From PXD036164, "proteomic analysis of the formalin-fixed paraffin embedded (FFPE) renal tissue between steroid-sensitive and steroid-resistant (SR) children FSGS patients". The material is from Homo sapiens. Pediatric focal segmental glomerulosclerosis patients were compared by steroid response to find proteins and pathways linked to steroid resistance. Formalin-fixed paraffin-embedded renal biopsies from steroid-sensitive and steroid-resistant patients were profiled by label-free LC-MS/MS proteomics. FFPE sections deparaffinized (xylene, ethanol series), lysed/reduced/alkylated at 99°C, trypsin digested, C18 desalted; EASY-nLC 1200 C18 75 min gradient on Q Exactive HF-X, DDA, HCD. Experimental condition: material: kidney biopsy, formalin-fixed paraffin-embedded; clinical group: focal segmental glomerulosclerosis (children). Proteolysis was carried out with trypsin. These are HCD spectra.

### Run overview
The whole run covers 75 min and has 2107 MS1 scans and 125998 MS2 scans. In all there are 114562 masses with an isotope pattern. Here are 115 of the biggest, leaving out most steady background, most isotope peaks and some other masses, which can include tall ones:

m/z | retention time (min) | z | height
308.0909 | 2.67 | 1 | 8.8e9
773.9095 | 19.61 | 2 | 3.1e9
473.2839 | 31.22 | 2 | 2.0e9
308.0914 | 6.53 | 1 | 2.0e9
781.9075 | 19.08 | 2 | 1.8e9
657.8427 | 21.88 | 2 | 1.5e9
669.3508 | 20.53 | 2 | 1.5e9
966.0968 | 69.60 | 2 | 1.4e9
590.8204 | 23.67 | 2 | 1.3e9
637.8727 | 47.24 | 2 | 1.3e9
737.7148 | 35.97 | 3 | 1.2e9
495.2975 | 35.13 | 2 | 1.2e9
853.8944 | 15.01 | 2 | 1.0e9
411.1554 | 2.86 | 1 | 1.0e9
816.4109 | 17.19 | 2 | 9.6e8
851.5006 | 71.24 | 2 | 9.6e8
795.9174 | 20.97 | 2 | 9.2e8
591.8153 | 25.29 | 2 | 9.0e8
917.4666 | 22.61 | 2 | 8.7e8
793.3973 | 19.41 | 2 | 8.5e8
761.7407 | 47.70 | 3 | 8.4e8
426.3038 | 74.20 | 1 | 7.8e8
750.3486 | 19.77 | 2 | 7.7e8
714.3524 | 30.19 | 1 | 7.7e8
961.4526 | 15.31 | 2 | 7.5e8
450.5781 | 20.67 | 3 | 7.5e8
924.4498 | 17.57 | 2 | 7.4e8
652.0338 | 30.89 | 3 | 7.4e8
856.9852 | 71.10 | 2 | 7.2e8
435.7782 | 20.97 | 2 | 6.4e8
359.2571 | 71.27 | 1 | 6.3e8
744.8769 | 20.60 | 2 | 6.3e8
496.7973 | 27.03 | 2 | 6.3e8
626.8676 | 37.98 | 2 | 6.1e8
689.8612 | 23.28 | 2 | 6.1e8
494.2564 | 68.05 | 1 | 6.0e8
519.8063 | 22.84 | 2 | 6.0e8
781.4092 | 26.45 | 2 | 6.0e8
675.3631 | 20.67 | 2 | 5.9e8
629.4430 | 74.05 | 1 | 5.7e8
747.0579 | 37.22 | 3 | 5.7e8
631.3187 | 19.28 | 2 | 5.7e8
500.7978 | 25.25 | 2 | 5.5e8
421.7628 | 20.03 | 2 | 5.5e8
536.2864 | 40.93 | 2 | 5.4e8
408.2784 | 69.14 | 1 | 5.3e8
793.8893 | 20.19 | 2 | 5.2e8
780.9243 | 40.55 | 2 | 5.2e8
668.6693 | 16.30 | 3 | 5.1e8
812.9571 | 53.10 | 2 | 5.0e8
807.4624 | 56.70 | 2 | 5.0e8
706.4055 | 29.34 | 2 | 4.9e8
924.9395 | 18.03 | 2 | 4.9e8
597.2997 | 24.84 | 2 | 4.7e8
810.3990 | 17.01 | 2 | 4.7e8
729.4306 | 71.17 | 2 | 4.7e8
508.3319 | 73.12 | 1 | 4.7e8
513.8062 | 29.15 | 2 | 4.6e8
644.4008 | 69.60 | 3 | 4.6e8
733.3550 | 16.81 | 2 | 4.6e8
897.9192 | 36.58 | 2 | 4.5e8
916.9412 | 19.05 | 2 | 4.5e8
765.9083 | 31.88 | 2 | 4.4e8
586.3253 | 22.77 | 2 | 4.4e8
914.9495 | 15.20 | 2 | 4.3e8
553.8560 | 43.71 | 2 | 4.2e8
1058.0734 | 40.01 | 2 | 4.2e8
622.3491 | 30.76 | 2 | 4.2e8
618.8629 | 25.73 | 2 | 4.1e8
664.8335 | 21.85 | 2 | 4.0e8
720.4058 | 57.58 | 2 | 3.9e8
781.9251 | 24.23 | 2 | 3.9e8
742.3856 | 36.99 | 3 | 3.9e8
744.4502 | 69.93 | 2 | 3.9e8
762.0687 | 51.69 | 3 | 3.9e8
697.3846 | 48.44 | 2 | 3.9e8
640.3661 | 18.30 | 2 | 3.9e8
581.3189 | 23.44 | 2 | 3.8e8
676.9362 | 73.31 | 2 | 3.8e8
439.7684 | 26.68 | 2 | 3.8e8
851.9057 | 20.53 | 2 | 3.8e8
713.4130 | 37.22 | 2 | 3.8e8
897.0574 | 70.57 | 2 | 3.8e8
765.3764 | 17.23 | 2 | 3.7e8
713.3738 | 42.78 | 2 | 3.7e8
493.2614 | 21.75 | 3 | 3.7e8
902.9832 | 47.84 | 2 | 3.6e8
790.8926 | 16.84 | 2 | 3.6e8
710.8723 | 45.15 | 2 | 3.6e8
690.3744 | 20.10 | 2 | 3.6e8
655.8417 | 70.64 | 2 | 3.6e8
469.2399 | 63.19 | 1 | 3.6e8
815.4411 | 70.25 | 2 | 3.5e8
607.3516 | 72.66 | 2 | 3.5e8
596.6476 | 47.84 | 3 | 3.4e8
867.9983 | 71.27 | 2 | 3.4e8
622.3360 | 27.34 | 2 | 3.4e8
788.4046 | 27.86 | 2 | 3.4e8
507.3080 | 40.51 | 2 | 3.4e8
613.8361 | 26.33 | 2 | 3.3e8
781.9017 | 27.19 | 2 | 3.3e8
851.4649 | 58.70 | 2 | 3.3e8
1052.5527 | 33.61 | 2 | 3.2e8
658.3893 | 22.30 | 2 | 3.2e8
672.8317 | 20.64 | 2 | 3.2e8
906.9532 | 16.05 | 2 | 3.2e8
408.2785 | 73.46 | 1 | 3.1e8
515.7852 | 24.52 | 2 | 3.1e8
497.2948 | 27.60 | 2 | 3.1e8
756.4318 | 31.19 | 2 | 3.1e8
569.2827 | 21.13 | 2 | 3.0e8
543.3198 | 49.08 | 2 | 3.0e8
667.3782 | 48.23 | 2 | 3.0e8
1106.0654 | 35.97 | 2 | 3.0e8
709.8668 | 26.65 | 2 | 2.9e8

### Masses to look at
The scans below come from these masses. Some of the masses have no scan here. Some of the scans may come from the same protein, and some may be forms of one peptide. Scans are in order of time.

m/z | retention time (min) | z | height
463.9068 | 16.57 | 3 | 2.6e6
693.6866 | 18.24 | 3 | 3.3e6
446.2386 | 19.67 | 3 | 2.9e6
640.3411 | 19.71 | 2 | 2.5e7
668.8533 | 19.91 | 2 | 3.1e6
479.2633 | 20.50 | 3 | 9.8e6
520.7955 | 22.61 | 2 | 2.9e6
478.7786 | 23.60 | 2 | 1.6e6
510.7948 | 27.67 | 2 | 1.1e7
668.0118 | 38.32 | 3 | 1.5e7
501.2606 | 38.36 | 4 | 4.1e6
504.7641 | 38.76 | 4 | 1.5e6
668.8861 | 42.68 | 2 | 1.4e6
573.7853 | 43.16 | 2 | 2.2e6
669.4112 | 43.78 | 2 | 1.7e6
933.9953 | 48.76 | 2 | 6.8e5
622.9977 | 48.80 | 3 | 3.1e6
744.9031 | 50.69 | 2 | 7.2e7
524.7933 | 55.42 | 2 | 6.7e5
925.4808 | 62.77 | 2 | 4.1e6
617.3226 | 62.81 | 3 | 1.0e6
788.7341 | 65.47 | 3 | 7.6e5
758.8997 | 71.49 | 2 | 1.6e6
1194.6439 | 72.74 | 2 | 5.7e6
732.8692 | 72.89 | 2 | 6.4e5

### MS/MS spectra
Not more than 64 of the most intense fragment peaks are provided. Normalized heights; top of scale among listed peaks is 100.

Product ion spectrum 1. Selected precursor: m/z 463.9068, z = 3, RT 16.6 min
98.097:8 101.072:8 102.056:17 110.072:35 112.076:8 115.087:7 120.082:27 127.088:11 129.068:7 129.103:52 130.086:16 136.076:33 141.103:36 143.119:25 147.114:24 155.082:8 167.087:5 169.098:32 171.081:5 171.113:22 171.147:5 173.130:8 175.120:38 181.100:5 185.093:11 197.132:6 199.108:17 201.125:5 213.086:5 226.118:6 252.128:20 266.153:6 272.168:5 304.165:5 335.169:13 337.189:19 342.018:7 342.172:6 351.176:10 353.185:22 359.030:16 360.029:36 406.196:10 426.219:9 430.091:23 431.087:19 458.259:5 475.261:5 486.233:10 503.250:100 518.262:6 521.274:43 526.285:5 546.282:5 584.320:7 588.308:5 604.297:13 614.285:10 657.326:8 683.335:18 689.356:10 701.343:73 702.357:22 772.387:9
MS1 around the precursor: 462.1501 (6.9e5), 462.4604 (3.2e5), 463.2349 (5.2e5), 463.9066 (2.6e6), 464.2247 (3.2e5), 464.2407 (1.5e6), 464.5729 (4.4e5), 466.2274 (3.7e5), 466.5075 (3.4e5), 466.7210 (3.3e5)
Proposed sequence: PAPAPSPAPTPAC(+57.02)R - 99%
Fragment ions: 503.250 y4, 701.343 y6, 521.274 b6, 175.120 y1, 141.103 a2, 169.098 b2, 353.185 int PAPS, 252.128 y4(2+), 337.189 b4, 683.335 y6-H2O, 604.297 y5, 351.176 y6(2+), 689.356 b8, 406.196 y3, 426.219 y8-H2O(2+), 772.387 y7, 266.153 b3, 342.172 y6-H2O(2+), 518.262 y10-H2O(2+)

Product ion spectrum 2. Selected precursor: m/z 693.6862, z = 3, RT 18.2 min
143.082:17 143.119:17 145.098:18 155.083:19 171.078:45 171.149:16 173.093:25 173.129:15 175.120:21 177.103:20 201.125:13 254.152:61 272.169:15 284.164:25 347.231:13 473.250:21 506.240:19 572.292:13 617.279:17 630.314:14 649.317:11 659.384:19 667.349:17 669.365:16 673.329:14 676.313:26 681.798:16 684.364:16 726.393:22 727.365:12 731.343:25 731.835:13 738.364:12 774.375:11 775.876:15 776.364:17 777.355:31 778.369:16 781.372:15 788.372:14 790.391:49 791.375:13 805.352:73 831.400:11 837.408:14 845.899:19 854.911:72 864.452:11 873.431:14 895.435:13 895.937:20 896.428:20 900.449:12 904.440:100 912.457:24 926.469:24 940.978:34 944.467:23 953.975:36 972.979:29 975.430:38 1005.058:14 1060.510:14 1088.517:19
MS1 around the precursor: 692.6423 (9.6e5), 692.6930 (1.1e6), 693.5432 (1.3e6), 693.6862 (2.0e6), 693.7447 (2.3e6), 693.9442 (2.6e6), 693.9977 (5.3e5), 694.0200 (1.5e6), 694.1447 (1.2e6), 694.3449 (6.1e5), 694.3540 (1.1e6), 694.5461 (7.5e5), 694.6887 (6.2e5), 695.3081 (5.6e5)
Proposed sequence: ATVVESSEK(+14.02)AYSEAHEISK - 30%; or ATVVESSE(+14.02)KAYSEAHEISK - 10%
These differ only in where the modification sits.
Fragment ions, assuming the first: 904.440 y16(2+), 854.911 y15(2+), 254.152 b3-H2O, 790.391 y14(2+), 953.975 y17(2+), 173.093 b2, 473.250 b9(2+), 895.937 y16-NH3(2+), 155.083 b2-H2O, 845.899 y15-H2O(2+), 145.098 a2, 667.349 y6-NH3, 684.364 y6, 781.372 y14-H2O(2+), 630.314 y11-NH3(2+), 347.231 y3, 895.435 y16-H2O(2+), 738.364 y13-NH3(2+), 900.449 y8

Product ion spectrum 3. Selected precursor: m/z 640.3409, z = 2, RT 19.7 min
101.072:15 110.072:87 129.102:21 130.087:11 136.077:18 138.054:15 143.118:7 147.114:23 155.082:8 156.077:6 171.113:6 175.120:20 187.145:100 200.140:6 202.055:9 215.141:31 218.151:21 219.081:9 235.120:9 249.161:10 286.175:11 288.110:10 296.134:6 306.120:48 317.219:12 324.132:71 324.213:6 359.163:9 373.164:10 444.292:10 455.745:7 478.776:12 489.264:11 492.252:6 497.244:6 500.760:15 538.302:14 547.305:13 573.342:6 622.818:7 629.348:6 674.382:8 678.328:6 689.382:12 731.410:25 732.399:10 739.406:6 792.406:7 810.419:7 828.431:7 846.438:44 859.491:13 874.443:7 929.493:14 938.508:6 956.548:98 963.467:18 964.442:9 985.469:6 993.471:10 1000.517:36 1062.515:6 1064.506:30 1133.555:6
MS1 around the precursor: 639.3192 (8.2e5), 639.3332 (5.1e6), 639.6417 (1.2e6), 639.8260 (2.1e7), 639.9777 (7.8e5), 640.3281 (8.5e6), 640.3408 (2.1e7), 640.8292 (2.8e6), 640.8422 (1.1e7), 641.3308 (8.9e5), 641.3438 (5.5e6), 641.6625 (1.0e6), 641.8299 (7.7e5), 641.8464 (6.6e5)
Proposed sequence: GEHPGLSIGDVAK - 99%
Fragment ions: 956.548 y10, 110.072 immonium H, 324.132 b3, 306.120 b3-H2O, 147.114 y1, 129.102 y1-H2O, 218.151 y2, 963.467 b10, 538.302 y11-H2O(2+), 547.305 y11(2+), 859.491 y9, 689.382 y7, 478.776 y10(2+), 317.219 y3, 489.264 y5, 130.087 y1-NH3, 235.120 int HP, 155.082 int PG, 143.118 int GL-CO, 678.328 b7, 1062.515 b11, 171.113 int GL, 200.140 y2-H2O, 1133.555 b12, 296.134 a3

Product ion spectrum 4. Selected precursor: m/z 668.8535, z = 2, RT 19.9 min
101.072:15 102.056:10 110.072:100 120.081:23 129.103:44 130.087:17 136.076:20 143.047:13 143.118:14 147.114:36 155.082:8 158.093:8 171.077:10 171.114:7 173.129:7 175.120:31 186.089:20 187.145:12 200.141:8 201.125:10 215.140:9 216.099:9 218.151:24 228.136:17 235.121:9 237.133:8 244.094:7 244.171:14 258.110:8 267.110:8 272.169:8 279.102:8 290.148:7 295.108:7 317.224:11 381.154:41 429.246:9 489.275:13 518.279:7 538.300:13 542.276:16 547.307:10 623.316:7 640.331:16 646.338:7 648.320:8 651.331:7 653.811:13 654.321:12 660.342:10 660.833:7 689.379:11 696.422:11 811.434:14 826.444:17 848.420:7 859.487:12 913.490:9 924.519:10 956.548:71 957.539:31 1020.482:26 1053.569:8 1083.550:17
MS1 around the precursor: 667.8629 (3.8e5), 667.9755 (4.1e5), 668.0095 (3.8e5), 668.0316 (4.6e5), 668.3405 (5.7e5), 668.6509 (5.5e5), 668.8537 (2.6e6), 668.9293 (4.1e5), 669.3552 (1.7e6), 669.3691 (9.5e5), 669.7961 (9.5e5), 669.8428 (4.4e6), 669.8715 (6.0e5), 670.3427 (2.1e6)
Relative to scan 3, this peptide measures about 57.03 Da heavier. The peaks in common include that scan's y1, y2, y3, y5, y7, y9, y10 and y11(2+). Shifted by that mass: scan 3's b3 to 381.154, b10 to 1020.482.
Proposed sequence: (+57.02)-GEHPGLSIGDVAK - 70%
Fragment ions: 110.072 immonium H, 956.548 y10, 129.103 y1-H2O, 381.154 b3, 147.114 y1, 1020.482 b10, 218.151 y2, 130.087 y1-NH3, 143.118 int GL-CO, 538.300 y11-H2O(2+), 489.275 y5, 859.487 y9, 317.224 y3, 689.379 y7, 547.307 y11(2+), 102.056 immonium E, 660.342 p-NH3(2+), 201.125 y2-NH3, 216.099 a2, 235.121 int HP, 200.141 y2-H2O, 648.320 b6, 267.110 int EH, 155.082 int PG, 171.114 int GL, 244.094 b2

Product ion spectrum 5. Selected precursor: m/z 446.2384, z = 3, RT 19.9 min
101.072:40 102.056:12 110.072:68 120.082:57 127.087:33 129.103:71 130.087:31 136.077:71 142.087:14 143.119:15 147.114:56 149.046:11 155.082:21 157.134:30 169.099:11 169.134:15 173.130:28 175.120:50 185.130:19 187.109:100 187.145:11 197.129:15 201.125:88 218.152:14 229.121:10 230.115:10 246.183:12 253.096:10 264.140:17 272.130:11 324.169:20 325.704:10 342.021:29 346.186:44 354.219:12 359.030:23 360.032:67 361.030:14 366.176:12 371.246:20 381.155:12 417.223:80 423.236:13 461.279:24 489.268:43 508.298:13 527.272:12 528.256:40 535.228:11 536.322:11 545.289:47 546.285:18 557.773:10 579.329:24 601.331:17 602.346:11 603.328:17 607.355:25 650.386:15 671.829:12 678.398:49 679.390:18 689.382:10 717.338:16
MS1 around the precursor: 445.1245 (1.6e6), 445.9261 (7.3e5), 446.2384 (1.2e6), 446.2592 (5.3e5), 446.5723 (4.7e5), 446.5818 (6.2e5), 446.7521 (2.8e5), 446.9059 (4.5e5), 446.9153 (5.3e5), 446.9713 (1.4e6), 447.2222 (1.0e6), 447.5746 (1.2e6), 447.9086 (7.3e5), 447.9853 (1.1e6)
Proposed sequence: GEH(+57.02)PGLSIGDVAK - 40%; or (+57.02)-GEHPGLSIGDVAK - 25%; or GE(+57.02)HPGLSIGDVAK - 5%
These differ only in where the modification sits.
Fragment ions, assuming the first: 201.125 y2-NH3, 129.103 y1-H2O, 110.072 immonium H, 147.114 y1, 489.268 y5, 130.087 y1-NH3, 717.338 b7-H2O, 218.152 y2, 102.056 immonium E, 381.155 b3, 535.228 b5, 602.346 y6, 689.382 y7

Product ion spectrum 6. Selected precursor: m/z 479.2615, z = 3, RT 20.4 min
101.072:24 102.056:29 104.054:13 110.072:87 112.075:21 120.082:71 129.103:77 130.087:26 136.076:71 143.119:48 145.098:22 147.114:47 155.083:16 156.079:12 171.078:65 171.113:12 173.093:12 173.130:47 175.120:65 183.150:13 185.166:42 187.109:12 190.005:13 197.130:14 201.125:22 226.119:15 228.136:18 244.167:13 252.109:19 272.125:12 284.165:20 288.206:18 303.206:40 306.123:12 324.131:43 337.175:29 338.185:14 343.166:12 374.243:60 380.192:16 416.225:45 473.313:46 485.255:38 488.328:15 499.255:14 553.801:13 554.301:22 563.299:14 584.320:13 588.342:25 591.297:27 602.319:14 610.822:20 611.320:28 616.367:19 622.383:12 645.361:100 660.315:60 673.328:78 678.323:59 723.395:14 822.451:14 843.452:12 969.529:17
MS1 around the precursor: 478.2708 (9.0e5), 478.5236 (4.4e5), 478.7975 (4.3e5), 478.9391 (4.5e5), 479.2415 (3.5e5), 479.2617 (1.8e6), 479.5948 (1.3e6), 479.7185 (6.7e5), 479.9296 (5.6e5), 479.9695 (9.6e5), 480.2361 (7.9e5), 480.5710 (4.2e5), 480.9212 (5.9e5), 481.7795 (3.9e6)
Relative to scan 3, this peptide measures about 156.10 Da heavier. Recurring here: scan 3's b3, b7 and y1. Moved by the same mass: scan 3's y2 to 374.243 (y3 here), y3 to 473.313 (y4 here), y5 to 645.361 (y6 here).
Proposed sequence: GEHPGLSIGDVAK(+27.99)K - 90%
Fragment ions: 645.361 y6, 110.072 immonium H, 129.103 y1-H2O, 374.243 y3, 660.315 b7-H2O, 678.323 b7, 147.114 y1, 473.313 y4, 324.131 b3, 303.206 y2, 102.056 immonium E, 591.297 b6, 130.087 y1-NH3, 588.342 y5, 563.299 a6, 343.166 int GDVA, 272.125 int GDV, 306.123 b3-H2O

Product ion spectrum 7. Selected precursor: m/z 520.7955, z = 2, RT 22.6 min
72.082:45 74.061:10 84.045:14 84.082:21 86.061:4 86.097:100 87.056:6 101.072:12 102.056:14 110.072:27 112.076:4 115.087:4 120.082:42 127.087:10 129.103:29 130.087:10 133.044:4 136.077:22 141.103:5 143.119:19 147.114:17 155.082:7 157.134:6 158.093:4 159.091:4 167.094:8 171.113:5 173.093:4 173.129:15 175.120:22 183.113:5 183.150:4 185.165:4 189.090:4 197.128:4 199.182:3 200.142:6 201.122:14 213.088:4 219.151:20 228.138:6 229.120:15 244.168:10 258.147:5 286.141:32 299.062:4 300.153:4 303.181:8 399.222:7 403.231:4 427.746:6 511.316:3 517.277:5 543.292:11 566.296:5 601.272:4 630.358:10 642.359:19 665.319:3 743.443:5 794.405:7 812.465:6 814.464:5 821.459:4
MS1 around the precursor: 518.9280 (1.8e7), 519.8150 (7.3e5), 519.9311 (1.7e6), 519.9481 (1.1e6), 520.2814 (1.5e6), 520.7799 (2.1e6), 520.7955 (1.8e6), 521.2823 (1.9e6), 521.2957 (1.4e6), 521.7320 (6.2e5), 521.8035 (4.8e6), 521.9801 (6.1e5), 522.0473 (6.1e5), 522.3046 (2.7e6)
Proposed sequence: (+27.99)-TVGIVGNQPK - 85%
Fragment ions: 86.097 immonium L/I, 72.082 immonium V, 286.141 b3, 129.103 y1-H2O, 84.082 immonium K-NH3, 143.119 int GI-CO, 642.359 y6, 147.114 y1, 229.120 b2, 201.122 a2, 102.056 a1, 84.045 immonium Q-NH3, 101.072 immonium Q, 543.292 y5, 130.087 y1-NH3, 244.168 y2, 74.061 immonium T, 399.222 b4, 812.465 y8, 87.056 immonium N, 258.147 a3, 171.113 int GI

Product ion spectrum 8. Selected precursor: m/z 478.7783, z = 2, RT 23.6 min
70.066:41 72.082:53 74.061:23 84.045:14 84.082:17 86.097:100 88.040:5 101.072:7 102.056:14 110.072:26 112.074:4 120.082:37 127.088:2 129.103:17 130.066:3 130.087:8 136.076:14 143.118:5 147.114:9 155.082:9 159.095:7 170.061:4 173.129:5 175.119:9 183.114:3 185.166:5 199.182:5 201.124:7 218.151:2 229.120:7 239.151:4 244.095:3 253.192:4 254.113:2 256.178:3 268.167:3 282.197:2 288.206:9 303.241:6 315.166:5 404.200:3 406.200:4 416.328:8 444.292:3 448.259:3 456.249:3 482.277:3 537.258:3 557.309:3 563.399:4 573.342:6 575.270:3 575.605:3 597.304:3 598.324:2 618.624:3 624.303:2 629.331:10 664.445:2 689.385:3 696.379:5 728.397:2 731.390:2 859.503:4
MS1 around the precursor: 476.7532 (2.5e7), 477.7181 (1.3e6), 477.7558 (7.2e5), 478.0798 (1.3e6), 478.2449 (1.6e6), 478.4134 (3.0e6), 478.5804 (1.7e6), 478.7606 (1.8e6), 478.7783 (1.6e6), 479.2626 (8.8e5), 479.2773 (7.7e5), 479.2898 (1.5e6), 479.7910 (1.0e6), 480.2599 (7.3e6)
Proposed sequence: PGLSIGDVAK - 50%
Fragment ions: 86.097 immonium L/I, 72.082 immonium V, 70.066 immonium P, 84.082 immonium K-NH3, 129.103 y1-H2O, 155.082 b2, 147.114 y1, 130.087 y1-NH3, 201.124 y2-NH3, 88.040 immonium D, 689.385 y7, 268.167 b3, 218.151 y2, 127.088 a2

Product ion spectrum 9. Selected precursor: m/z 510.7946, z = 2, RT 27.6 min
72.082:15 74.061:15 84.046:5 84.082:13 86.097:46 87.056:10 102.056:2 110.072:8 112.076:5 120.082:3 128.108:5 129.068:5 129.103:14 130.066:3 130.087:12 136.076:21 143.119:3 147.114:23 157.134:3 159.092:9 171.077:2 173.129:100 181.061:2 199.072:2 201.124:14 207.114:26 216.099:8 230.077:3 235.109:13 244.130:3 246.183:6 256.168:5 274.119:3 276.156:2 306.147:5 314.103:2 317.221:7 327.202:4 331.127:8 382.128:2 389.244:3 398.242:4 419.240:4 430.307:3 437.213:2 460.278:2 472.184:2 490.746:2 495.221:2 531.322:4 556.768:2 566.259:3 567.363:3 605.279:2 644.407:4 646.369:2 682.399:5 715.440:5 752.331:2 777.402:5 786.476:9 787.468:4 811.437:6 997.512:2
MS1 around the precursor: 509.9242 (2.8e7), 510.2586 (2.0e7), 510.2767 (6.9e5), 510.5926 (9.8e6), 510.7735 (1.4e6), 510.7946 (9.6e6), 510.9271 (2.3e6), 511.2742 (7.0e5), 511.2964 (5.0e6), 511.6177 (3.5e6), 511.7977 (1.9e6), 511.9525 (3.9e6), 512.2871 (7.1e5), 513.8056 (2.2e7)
Proposed sequence: AYAALAALEK - 99%
Fragment ions: 86.097 immonium L/I, 207.114 a2, 147.114 y1, 136.076 immonium Y, 129.103 y1-H2O, 235.109 b2, 84.082 immonium K-NH3, 130.087 y1-NH3, 786.476 y8, 306.147 b3, 715.440 y7, 84.046 immonium E-H2O, 256.168 int AAL, 531.322 y5, 644.407 y6, 327.202 int AALA, 389.244 y3, 460.278 y4, 102.056 immonium E, 276.156 y2
Probable co-eluting peptide: SLTNDWEDHLAVK (3+, m/z 509.92): 201.124 b2, 246.183 y2, 317.221 y3, 430.307 y4, 567.363 y5, 811.437 y7, 997.512 y8

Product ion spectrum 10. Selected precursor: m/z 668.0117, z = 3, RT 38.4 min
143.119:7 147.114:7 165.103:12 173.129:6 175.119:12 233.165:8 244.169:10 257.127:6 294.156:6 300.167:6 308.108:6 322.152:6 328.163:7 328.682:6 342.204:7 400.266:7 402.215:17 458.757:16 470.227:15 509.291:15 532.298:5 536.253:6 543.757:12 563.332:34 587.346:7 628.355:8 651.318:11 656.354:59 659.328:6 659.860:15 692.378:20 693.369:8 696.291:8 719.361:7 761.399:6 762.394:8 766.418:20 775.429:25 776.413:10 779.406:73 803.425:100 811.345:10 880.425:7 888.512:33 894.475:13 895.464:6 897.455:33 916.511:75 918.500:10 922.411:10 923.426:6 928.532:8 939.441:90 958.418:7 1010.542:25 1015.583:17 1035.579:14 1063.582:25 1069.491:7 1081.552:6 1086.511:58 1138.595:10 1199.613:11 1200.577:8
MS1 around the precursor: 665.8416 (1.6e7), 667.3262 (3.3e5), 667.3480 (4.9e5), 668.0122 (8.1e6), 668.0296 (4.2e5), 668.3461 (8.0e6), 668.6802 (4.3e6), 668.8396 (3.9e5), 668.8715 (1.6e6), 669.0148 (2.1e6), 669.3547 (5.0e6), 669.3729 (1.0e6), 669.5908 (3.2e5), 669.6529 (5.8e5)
Proposed sequence: RPPSAFFLFC(+57.02)SEYRPK - 99%
Fragment ions: 803.425 b7, 939.441 y7, 916.511 b8, 779.406 y6, 656.354 b6, 1086.511 y8, 563.332 y4, 888.512 a8, 1063.582 b9, 775.429 a7, 692.378 y5, 402.215 b7(2+), 458.757 b8(2+), 470.227 y7(2+), 509.291 b5, 1035.579 a9, 543.757 y8(2+), 1199.613 y9, 922.411 y7-NH3, 244.169 y2, 762.394 y6-NH3, 1069.491 y8-NH3, 400.266 y3, 147.114 y1, 536.253 int SEYR, 761.399 y6-H2O, 308.108 int FC(+57.02), 328.682 b6(2+), 532.298 b9(2+)

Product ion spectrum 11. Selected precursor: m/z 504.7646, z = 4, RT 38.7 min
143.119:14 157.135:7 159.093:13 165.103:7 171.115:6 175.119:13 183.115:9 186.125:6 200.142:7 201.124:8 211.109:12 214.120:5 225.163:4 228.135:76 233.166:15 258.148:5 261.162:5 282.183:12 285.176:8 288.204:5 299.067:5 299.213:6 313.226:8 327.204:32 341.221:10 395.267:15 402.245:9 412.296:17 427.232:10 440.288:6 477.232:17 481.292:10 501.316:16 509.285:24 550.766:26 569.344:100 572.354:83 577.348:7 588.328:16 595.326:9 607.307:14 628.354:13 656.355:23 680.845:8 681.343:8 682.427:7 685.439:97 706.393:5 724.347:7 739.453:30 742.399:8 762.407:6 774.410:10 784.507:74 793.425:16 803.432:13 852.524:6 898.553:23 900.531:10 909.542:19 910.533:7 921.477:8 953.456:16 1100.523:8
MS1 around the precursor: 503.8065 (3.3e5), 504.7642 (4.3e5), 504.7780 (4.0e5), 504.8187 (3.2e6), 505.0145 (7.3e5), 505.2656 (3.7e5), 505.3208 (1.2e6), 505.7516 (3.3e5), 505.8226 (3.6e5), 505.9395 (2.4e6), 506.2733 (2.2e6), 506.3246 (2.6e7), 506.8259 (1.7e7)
Compared with scan 10, this peptide measures about 14.02 Da heavier. Shared peaks include that scan's b5, b6 and b7. Shifted by that mass, divided by the ion's charge: that scan's y4 to 577.348, y5 to 706.393, y6 to 793.425, y7 to 953.456, y7(2+) to 477.232.
Proposed sequence: RPPSAFFLFC(+57.02)SEYRPK(+14.02) - 65%; or RPPSAFFLFC(+57.02)SEYR(+14.02)PK - 20%; or RPPSAFFLFC(+57.02)SE(+14.02)YRPK - 5%
These differ only in where the modification sits.
Fragment ions, assuming the first: 550.766 y8(2+), 509.285 b5, 656.355 b6, 477.232 y7(2+), 793.425 y6, 953.456 y7, 143.119 y1-H2O, 607.307 y9(2+), 803.432 b7, 481.292 a5, 681.343 y10(2+) iso1, 680.845 y10(2+), 1100.523 y8, 577.348 y4, 706.393 y5

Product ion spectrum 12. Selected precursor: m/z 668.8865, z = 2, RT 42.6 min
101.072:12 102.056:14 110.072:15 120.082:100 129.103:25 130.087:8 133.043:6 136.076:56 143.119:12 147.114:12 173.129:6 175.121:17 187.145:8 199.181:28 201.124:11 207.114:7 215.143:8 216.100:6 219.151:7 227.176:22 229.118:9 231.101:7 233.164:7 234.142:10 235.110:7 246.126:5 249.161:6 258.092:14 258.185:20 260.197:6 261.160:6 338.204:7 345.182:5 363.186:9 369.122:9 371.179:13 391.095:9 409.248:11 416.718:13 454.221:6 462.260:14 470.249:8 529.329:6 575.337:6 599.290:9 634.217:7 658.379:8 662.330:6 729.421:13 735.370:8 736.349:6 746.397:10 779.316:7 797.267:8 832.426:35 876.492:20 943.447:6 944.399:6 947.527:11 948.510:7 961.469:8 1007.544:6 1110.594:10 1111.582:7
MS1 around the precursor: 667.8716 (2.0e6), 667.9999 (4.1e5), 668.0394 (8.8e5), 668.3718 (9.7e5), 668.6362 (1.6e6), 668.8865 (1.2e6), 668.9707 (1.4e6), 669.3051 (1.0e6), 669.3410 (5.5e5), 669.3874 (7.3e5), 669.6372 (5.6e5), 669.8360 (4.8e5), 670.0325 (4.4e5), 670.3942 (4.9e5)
Proposed sequence: not identified

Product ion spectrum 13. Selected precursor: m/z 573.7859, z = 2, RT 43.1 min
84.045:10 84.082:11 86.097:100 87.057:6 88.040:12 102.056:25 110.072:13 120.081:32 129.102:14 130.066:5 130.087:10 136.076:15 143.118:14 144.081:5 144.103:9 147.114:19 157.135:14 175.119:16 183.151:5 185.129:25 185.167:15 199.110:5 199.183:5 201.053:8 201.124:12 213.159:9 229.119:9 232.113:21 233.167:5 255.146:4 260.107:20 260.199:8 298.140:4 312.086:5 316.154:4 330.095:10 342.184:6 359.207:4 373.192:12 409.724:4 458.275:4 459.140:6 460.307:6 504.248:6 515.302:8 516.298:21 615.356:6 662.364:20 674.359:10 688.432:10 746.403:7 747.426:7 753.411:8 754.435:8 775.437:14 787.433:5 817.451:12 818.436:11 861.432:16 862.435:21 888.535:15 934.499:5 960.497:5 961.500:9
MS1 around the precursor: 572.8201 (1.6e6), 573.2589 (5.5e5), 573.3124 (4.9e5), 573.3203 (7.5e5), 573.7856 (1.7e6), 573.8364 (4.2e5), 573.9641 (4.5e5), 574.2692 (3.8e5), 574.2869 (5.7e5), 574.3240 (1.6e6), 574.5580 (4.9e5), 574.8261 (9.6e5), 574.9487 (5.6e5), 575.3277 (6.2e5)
Proposed sequence: (+27.99)-GDEELDSLIK - 70%
Fragment ions: 86.097 immonium L/I, 102.056 immonium E, 147.114 y1, 129.102 y1-H2O, 88.040 immonium D, 84.082 immonium K-NH3, 688.432 y6, 130.087 y1-NH3, 330.095 b3, 84.045 immonium E-H2O, 260.199 y2, 201.053 b2, 460.307 y4, 459.140 b4, 312.086 b3-H2O, 316.154 int LDS, 298.140 int LDS-H2O

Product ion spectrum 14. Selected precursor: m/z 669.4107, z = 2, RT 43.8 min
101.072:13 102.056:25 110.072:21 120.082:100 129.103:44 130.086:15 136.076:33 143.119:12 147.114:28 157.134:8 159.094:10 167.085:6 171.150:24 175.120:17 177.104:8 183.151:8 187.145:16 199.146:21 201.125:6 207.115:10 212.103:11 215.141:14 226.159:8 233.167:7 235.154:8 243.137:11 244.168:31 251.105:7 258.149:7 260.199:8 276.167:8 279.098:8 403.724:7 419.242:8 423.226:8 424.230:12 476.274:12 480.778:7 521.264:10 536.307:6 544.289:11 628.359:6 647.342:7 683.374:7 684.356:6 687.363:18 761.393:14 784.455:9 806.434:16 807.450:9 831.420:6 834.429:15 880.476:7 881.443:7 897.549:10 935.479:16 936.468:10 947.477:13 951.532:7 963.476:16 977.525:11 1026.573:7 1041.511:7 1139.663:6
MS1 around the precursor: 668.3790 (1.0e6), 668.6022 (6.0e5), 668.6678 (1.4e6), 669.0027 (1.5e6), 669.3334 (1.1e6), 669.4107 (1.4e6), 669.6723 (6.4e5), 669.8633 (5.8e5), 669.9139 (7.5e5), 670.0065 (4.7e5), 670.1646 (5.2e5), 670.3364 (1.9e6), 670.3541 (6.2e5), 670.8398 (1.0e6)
Proposed sequence: VVLELK(+27.99)ADVVPK - 90%
Fragment ions: 129.103 y1-H2O, 244.168 y2, 147.114 y1, 102.056 immonium E, 171.150 a2, 199.146 b2, 130.086 y1-NH3, 897.549 y8, 784.455 y7, 1026.573 y9, 628.359 y6, 1139.663 y10

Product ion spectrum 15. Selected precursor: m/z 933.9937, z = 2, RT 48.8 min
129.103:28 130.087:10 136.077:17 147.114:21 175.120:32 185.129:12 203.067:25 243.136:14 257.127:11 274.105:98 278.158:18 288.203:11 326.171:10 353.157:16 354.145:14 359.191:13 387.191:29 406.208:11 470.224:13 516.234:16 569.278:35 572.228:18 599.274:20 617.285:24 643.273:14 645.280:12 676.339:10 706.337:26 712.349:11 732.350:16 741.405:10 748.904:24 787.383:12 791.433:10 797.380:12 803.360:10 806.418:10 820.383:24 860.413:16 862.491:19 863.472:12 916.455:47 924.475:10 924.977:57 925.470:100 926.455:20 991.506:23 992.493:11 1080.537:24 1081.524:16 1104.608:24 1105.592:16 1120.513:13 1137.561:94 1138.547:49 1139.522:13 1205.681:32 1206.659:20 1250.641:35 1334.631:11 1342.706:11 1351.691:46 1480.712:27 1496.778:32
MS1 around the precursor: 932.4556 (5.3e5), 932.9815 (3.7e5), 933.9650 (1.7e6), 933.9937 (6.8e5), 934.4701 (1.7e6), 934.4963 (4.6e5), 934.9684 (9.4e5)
Proposed sequence: QQNPGHTLEAGWFLLR - 99%
Fragment ions: 925.470 p-NH3(2+), 924.977 p-H2O(2+), 1205.681 y10, 1496.778 y13, 175.120 y1, 748.904 y13(2+), 1104.608 y9, 862.491 y7, 353.157 b3-H2O, 354.145 b3-NH3, 645.280 b6-NH3, 1342.706 y11, 257.127 b2, 288.203 y2
Probable co-eluting peptide: SDALETLGFLNHYQMK (2+, m/z 933.97): 147.114 y1, 203.067 b2, 274.105 b3, 516.234 b5, 569.278 y4, 706.337 y5, 787.383 b8, 1250.641 y10

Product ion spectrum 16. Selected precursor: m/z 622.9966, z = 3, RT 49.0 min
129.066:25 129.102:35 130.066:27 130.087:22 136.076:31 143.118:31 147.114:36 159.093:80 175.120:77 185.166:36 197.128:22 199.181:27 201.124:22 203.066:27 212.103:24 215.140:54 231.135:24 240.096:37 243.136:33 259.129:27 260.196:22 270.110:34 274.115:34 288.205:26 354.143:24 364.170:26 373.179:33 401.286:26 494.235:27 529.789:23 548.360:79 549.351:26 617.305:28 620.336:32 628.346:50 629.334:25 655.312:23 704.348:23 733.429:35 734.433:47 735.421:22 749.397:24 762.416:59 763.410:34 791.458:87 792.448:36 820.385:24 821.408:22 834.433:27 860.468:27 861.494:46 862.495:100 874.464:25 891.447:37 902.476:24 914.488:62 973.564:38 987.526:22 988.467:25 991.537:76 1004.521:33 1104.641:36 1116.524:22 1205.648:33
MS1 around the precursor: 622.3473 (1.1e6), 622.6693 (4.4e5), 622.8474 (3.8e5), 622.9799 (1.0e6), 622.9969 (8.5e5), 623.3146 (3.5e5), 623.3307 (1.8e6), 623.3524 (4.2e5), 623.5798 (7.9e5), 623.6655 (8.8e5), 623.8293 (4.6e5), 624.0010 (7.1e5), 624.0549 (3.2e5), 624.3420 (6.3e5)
The same neutral mass as scan 15, at another charge and at about the same time. The peaks in common include scan 15's y1, y2 and y7.
Proposed sequence: QQNPGHTLEAGWFLLR - 99%
Fragment ions: 862.495 y7, 791.458 y6, 159.093 immonium W, 548.360 y4, 175.120 y1, 991.537 y8, 734.433 y5, 240.096 b2-NH3, 1104.641 y9, 373.179 b7-H2O(2+), 1205.648 y10, 617.305 p-NH3(3+), 494.235 b9-H2O(2+), 288.205 y2, 401.286 y3, 988.467 b9-NH3, 354.143 b3-NH3, 1116.524 b11-NH3

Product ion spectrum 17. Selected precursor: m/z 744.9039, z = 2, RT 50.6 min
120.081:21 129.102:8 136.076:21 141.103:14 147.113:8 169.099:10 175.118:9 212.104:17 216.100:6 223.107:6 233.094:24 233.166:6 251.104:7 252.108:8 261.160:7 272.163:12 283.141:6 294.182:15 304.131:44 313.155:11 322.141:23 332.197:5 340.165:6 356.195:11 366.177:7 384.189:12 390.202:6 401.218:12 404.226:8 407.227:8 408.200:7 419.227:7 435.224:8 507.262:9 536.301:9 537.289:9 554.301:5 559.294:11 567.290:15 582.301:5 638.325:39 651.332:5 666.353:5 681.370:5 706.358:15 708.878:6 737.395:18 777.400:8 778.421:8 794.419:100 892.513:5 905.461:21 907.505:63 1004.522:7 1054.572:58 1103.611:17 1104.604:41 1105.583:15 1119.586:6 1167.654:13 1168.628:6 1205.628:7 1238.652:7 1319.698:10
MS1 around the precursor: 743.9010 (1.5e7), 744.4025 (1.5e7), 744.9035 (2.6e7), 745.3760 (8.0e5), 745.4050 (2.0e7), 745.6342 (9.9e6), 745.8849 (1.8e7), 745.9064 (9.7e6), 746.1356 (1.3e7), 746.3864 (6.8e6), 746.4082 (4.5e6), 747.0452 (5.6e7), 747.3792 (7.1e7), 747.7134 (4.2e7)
Proposed sequence: YSALFLGVAYGATR - 99%
Fragment ions: 794.419 y8, 907.505 y9, 1054.572 y10, 304.131 b3-H2O, 638.325 y6, 233.094 b2-H2O, 322.141 b3, 120.081 immonium F, 136.076 immonium Y, 737.395 y7, 567.290 y5, 1167.654 y11, 272.163 int SAL, 175.118 y1, 407.227 a4, 404.226 y4, 777.400 y8-NH3, 435.224 b4, 251.104 b2, 261.160 int LF, 233.166 int LF-CO, 223.107 a2, 582.301 b5, 332.197 int ALF, 554.301 a5

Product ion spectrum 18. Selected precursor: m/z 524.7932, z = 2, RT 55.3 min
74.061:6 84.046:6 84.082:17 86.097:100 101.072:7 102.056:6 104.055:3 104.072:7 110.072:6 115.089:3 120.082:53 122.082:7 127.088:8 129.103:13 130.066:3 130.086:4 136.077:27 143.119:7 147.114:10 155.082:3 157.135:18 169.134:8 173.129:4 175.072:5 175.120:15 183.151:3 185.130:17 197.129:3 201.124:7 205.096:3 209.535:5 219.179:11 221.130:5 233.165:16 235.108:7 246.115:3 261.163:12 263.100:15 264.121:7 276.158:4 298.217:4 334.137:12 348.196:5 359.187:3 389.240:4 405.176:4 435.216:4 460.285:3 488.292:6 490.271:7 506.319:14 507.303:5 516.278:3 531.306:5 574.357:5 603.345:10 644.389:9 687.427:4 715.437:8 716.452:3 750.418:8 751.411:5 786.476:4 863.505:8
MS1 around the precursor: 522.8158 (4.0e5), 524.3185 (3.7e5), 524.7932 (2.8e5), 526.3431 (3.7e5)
Relative to scan 9, the neutral mass is about 28.00 Da heavier. Recurring here: scan 9's y1, y2, y3, y4, y7 and y8. Shifted by that mass: scan 9's b2 to 263.100, b3 to 334.137.
Proposed sequence: (+27.99)-AYAALAALEK - 85%
Fragment ions: 86.097 immonium L/I, 136.077 immonium Y, 84.082 immonium K-NH3, 263.100 b2, 129.103 y1-H2O, 334.137 b3, 147.114 y1, 644.389 y6, 715.437 y7, 235.108 a2, 102.056 immonium E, 84.046 immonium E-H2O, 531.306 y5, 786.476 y8, 276.158 y2, 405.176 b4, 130.086 y1-NH3, 389.240 y3, 460.285 y4, 516.278 p-NH3(2+)

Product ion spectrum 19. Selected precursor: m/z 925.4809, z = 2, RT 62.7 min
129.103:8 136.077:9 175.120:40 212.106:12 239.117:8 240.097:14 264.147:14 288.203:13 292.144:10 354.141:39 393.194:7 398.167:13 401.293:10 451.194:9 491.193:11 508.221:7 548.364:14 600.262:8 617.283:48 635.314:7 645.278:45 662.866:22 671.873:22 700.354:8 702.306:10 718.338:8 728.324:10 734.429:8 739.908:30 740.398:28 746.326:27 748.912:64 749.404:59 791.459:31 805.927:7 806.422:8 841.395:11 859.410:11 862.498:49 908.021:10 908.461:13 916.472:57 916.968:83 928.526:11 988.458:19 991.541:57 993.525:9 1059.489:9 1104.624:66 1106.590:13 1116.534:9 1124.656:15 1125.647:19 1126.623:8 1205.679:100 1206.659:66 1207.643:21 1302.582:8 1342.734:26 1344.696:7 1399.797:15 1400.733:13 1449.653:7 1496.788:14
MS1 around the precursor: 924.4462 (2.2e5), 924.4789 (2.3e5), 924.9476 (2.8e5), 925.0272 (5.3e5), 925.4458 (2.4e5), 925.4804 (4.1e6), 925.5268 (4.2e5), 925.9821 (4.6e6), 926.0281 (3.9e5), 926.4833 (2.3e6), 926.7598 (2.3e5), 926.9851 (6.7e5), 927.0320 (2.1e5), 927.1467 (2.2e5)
Relative to scan 16, this peptide measures about 17.02 Da lighter. Recurring here: that scan's y2, y3, y4, y5, y6, y7, y8 and y9.
Proposed sequence: (-17.03)-QQNPGHTLEAGWFLLR - 99%
Fragment ions: 1205.679 y10, 916.968 p-NH3(2+), 1104.624 y9, 748.912 y13(2+), 916.472 p-H2O(2+), 991.541 y8, 862.498 y7, 617.283 a6, 645.278 b6, 175.120 y1, 354.141 b3, 791.459 y6, 739.908 y13-H2O(2+), 740.398 y13-NH3(2+), 746.326 b7, 1342.734 y11, 662.866 y11-H2O(2+), 671.873 y11(2+), 988.458 b9, 548.364 y4, 1496.788 y13, 240.097 b2, 288.203 y2, 212.106 a2, 859.410 b8, 491.193 b5-NH3, 841.395 b8-H2O, 401.293 y3, 292.144 int PGH, 728.324 b7-H2O, 1059.489 b10, 451.194 b4, 806.422 y14(2+) iso1, 1302.582 b12, 734.429 y5, 239.117 int HT, 805.927 y14(2+), 635.314 int PGHTLE, 1449.653 b13, 508.221 b5

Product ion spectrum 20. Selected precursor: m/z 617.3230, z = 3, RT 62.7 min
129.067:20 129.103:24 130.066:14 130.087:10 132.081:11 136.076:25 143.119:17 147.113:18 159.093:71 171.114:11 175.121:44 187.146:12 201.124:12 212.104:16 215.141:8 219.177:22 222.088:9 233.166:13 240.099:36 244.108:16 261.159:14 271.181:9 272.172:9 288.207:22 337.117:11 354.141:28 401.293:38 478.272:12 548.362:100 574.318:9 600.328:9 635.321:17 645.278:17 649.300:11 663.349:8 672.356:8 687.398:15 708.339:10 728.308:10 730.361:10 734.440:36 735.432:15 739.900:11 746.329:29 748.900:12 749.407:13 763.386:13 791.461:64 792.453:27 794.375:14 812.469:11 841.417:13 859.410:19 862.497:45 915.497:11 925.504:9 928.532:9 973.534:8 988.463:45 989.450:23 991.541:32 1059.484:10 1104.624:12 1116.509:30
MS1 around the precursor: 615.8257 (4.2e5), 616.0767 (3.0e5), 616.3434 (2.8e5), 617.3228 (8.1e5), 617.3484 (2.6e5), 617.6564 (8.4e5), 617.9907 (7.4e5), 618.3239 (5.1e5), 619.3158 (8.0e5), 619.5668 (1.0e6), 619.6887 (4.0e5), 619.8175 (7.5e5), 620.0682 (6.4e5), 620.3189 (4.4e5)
The same neutral mass as scan 19, in a different charge state and at about the same time. Shared peaks include scan 19's y3, y4, y5, y6, y7, y8, y9 and y13(2+).
Proposed sequence: (-17.03)-QQNPGHTLEAGWFLLR - 99%
Fragment ions: 548.362 y4, 159.093 immonium W, 791.461 y6, 988.463 b9, 862.497 y7, 175.121 y1, 401.293 y3, 240.099 b2, 734.440 y5, 991.541 y8, 1116.509 b11, 746.329 b7, 354.141 b3, 288.207 y2, 129.067 int AG, 859.410 b8, 635.321 int PGHTLE, 645.278 b6, 244.108 int GW, 212.104 a2, 261.159 int FL, 233.166 int FL-CO, 749.407 y13(2+) iso1, 748.900 y13(2+), 1104.624 y9, 187.146 int TL-CO, 337.117 b3-NH3, 739.900 y13-H2O(2+), 1059.484 b10, 728.308 b7-H2O, 222.088 b2-H2O, 271.181 y2-NH3, 663.349 y11-NH3(2+), 215.141 int TL, 973.534 y8-H2O

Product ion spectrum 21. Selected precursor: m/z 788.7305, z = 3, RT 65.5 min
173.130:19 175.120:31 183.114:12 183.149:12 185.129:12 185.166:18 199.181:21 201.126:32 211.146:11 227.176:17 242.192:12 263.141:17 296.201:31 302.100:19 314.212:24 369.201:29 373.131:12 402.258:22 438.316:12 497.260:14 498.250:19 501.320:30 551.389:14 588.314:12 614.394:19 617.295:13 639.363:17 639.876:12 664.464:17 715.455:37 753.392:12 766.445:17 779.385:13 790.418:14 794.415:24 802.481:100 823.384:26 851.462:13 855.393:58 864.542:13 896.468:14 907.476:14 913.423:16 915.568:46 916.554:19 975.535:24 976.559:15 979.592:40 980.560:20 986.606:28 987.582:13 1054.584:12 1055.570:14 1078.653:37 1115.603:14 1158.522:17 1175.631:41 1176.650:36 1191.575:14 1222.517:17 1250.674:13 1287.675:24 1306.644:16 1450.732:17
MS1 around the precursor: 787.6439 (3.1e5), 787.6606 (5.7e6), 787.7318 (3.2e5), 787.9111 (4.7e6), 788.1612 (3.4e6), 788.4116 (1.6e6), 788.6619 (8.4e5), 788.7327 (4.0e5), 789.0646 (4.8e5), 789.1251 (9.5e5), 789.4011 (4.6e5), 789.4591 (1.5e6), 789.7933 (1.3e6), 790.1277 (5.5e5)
Proposed sequence: ISLLLDPGSFVESDM(+15.99)FVEH(+57.02)R - 35%
Fragment ions: 855.393 y14(2+), 201.126 b2, 296.201 b3-H2O, 175.120 y1, 369.201 y2, 314.212 b3, 498.250 y3, 173.130 a2, 1222.517 y9, 183.114 b2-H2O

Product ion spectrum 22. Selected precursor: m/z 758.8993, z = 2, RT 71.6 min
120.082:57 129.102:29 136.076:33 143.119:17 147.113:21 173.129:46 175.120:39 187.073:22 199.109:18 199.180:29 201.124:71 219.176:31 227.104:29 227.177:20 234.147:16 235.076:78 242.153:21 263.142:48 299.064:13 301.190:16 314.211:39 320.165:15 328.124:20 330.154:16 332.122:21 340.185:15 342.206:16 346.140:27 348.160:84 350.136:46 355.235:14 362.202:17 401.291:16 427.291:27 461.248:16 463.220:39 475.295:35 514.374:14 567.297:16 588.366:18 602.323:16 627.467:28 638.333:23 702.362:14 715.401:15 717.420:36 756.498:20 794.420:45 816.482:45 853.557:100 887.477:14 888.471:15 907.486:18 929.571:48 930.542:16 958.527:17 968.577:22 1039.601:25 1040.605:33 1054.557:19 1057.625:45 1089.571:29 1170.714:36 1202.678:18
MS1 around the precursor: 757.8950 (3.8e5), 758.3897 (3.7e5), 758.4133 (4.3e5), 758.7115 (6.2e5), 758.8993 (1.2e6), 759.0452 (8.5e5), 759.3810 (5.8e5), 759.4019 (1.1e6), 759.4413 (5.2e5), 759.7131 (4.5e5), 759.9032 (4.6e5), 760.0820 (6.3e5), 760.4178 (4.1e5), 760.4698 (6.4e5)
Against scan 17, the neutral mass is about 27.99 Da heavier. Shared peaks include that scan's y1, y5, y6, y8, y9 and y10. Moved by the same mass: scan 17's b3 to 350.136, b4 to 463.220.
Proposed sequence: (+27.99)-YSALFLGVAYGATR - 90%
Fragment ions: 120.082 immonium F, 350.136 b3, 794.420 y8, 175.120 y1, 463.220 b4, 136.076 immonium Y, 638.333 y6, 332.122 b3-H2O, 1054.557 y10, 907.486 y9, 567.297 y5

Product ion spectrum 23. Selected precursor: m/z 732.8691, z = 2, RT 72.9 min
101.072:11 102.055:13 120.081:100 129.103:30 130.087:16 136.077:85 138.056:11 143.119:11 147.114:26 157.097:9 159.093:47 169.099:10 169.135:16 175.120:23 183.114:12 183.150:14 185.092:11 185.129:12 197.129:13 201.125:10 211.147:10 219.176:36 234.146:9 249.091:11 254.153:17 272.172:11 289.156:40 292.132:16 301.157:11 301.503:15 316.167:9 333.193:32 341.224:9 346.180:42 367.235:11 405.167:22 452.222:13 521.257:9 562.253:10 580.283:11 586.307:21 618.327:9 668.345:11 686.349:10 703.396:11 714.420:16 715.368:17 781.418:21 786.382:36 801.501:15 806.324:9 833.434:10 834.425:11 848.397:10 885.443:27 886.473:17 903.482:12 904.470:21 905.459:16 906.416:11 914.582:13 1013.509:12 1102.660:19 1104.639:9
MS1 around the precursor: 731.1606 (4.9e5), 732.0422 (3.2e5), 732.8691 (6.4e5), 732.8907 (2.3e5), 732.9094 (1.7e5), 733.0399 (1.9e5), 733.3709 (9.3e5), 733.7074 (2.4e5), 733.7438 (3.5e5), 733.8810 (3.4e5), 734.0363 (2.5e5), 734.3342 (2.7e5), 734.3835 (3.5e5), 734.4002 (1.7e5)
Proposed sequence: (+27.99)-LFYQVAEYTFR - 85%
Fragment ions: 120.081 immonium F, 136.077 immonium Y, 289.156 b2, 786.382 y6, 885.443 y7, 175.120 y1, 586.307 y4, 452.222 b3, 102.055 immonium E, 1013.509 y8, 580.283 b4, 101.072 immonium Q

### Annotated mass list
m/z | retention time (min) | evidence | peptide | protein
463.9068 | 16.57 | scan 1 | PAPAPSPAPTPAC(+57.02)R | RENBP
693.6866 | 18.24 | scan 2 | ATVVESSEK(+14.02)AYSEAHEISK (only a guess) | YWHAG, if the peptide is right
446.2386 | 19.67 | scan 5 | GEH(+57.02)PGLSIGDVAK (only a guess) | HMGB1 (or a close relative), if the peptide is right
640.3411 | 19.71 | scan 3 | GEHPGLSIGDVAK | HMGB1 (or a close relative)
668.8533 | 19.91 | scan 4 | (+57.02)-GEHPGLSIGDVAK (uncertain) | HMGB1 (or a close relative), if the peptide is right
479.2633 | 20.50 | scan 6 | GEHPGLSIGDVAK(+27.99)K | HMGB1 (or a close relative)
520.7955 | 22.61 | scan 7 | (+27.99)-TVGIVGNQPK | PCCB
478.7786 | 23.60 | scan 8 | PGLSIGDVAK (only a guess) | HMGB1 (or a close relative), if the peptide is right
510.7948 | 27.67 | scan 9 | AYAALAALEK | ILF3
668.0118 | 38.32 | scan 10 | RPPSAFFLFC(+57.02)SEYRPK | HMGB1
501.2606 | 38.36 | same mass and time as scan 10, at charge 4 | RPPSAFFLFC(+57.02)SEYRPK | HMGB1
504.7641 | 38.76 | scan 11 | RPPSAFFLFC(+57.02)SEYRPK(+14.02) (site uncertain) | HMGB1
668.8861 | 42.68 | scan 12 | unknown | -
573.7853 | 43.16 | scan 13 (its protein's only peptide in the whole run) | (+27.99)-GDEELDSLIK (uncertain) | H2AZ1 (or a close relative), if the peptide is right (rests on one peptide)
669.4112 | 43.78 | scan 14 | VVLELK(+27.99)ADVVPK | PPIF
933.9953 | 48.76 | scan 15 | QQNPGHTLEAGWFLLR | RENBP
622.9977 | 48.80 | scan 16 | QQNPGHTLEAGWFLLR | RENBP
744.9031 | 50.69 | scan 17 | YSALFLGVAYGATR | ATP5ME
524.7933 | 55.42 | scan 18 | (+27.99)-AYAALAALEK | ILF3
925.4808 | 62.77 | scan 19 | (-17.03)-QQNPGHTLEAGWFLLR | RENBP
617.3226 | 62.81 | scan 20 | (-17.03)-QQNPGHTLEAGWFLLR | RENBP
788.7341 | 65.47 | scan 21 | ISLLLDPGSFVESDM(+15.99)FVEH(+57.02)R (only a guess) | PCCB, if the peptide is right
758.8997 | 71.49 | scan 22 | (+27.99)-YSALFLGVAYGATR | ATP5ME
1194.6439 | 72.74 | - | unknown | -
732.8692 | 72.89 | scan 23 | (+27.99)-LFYQVAEYTFR | RENBP

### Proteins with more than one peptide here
- Scans 1, 15, 16, 19, 20 and 23: 3 peptides of N-acylglucosamine 2-epimerase (RENBP, P51606). These scans cover residues 253-268, 348-358 and 411-424 of its 427 residues.
- Scans 3, 6, 10 and 11: 3 peptides of High mobility group protein B1 (HMGB1, P09429). These scans cover residues 97-112 and 115-128 of its 215 residues. 2 of the peptides could also come from a close relative. Scans 4, 5 and 8 may belong here too.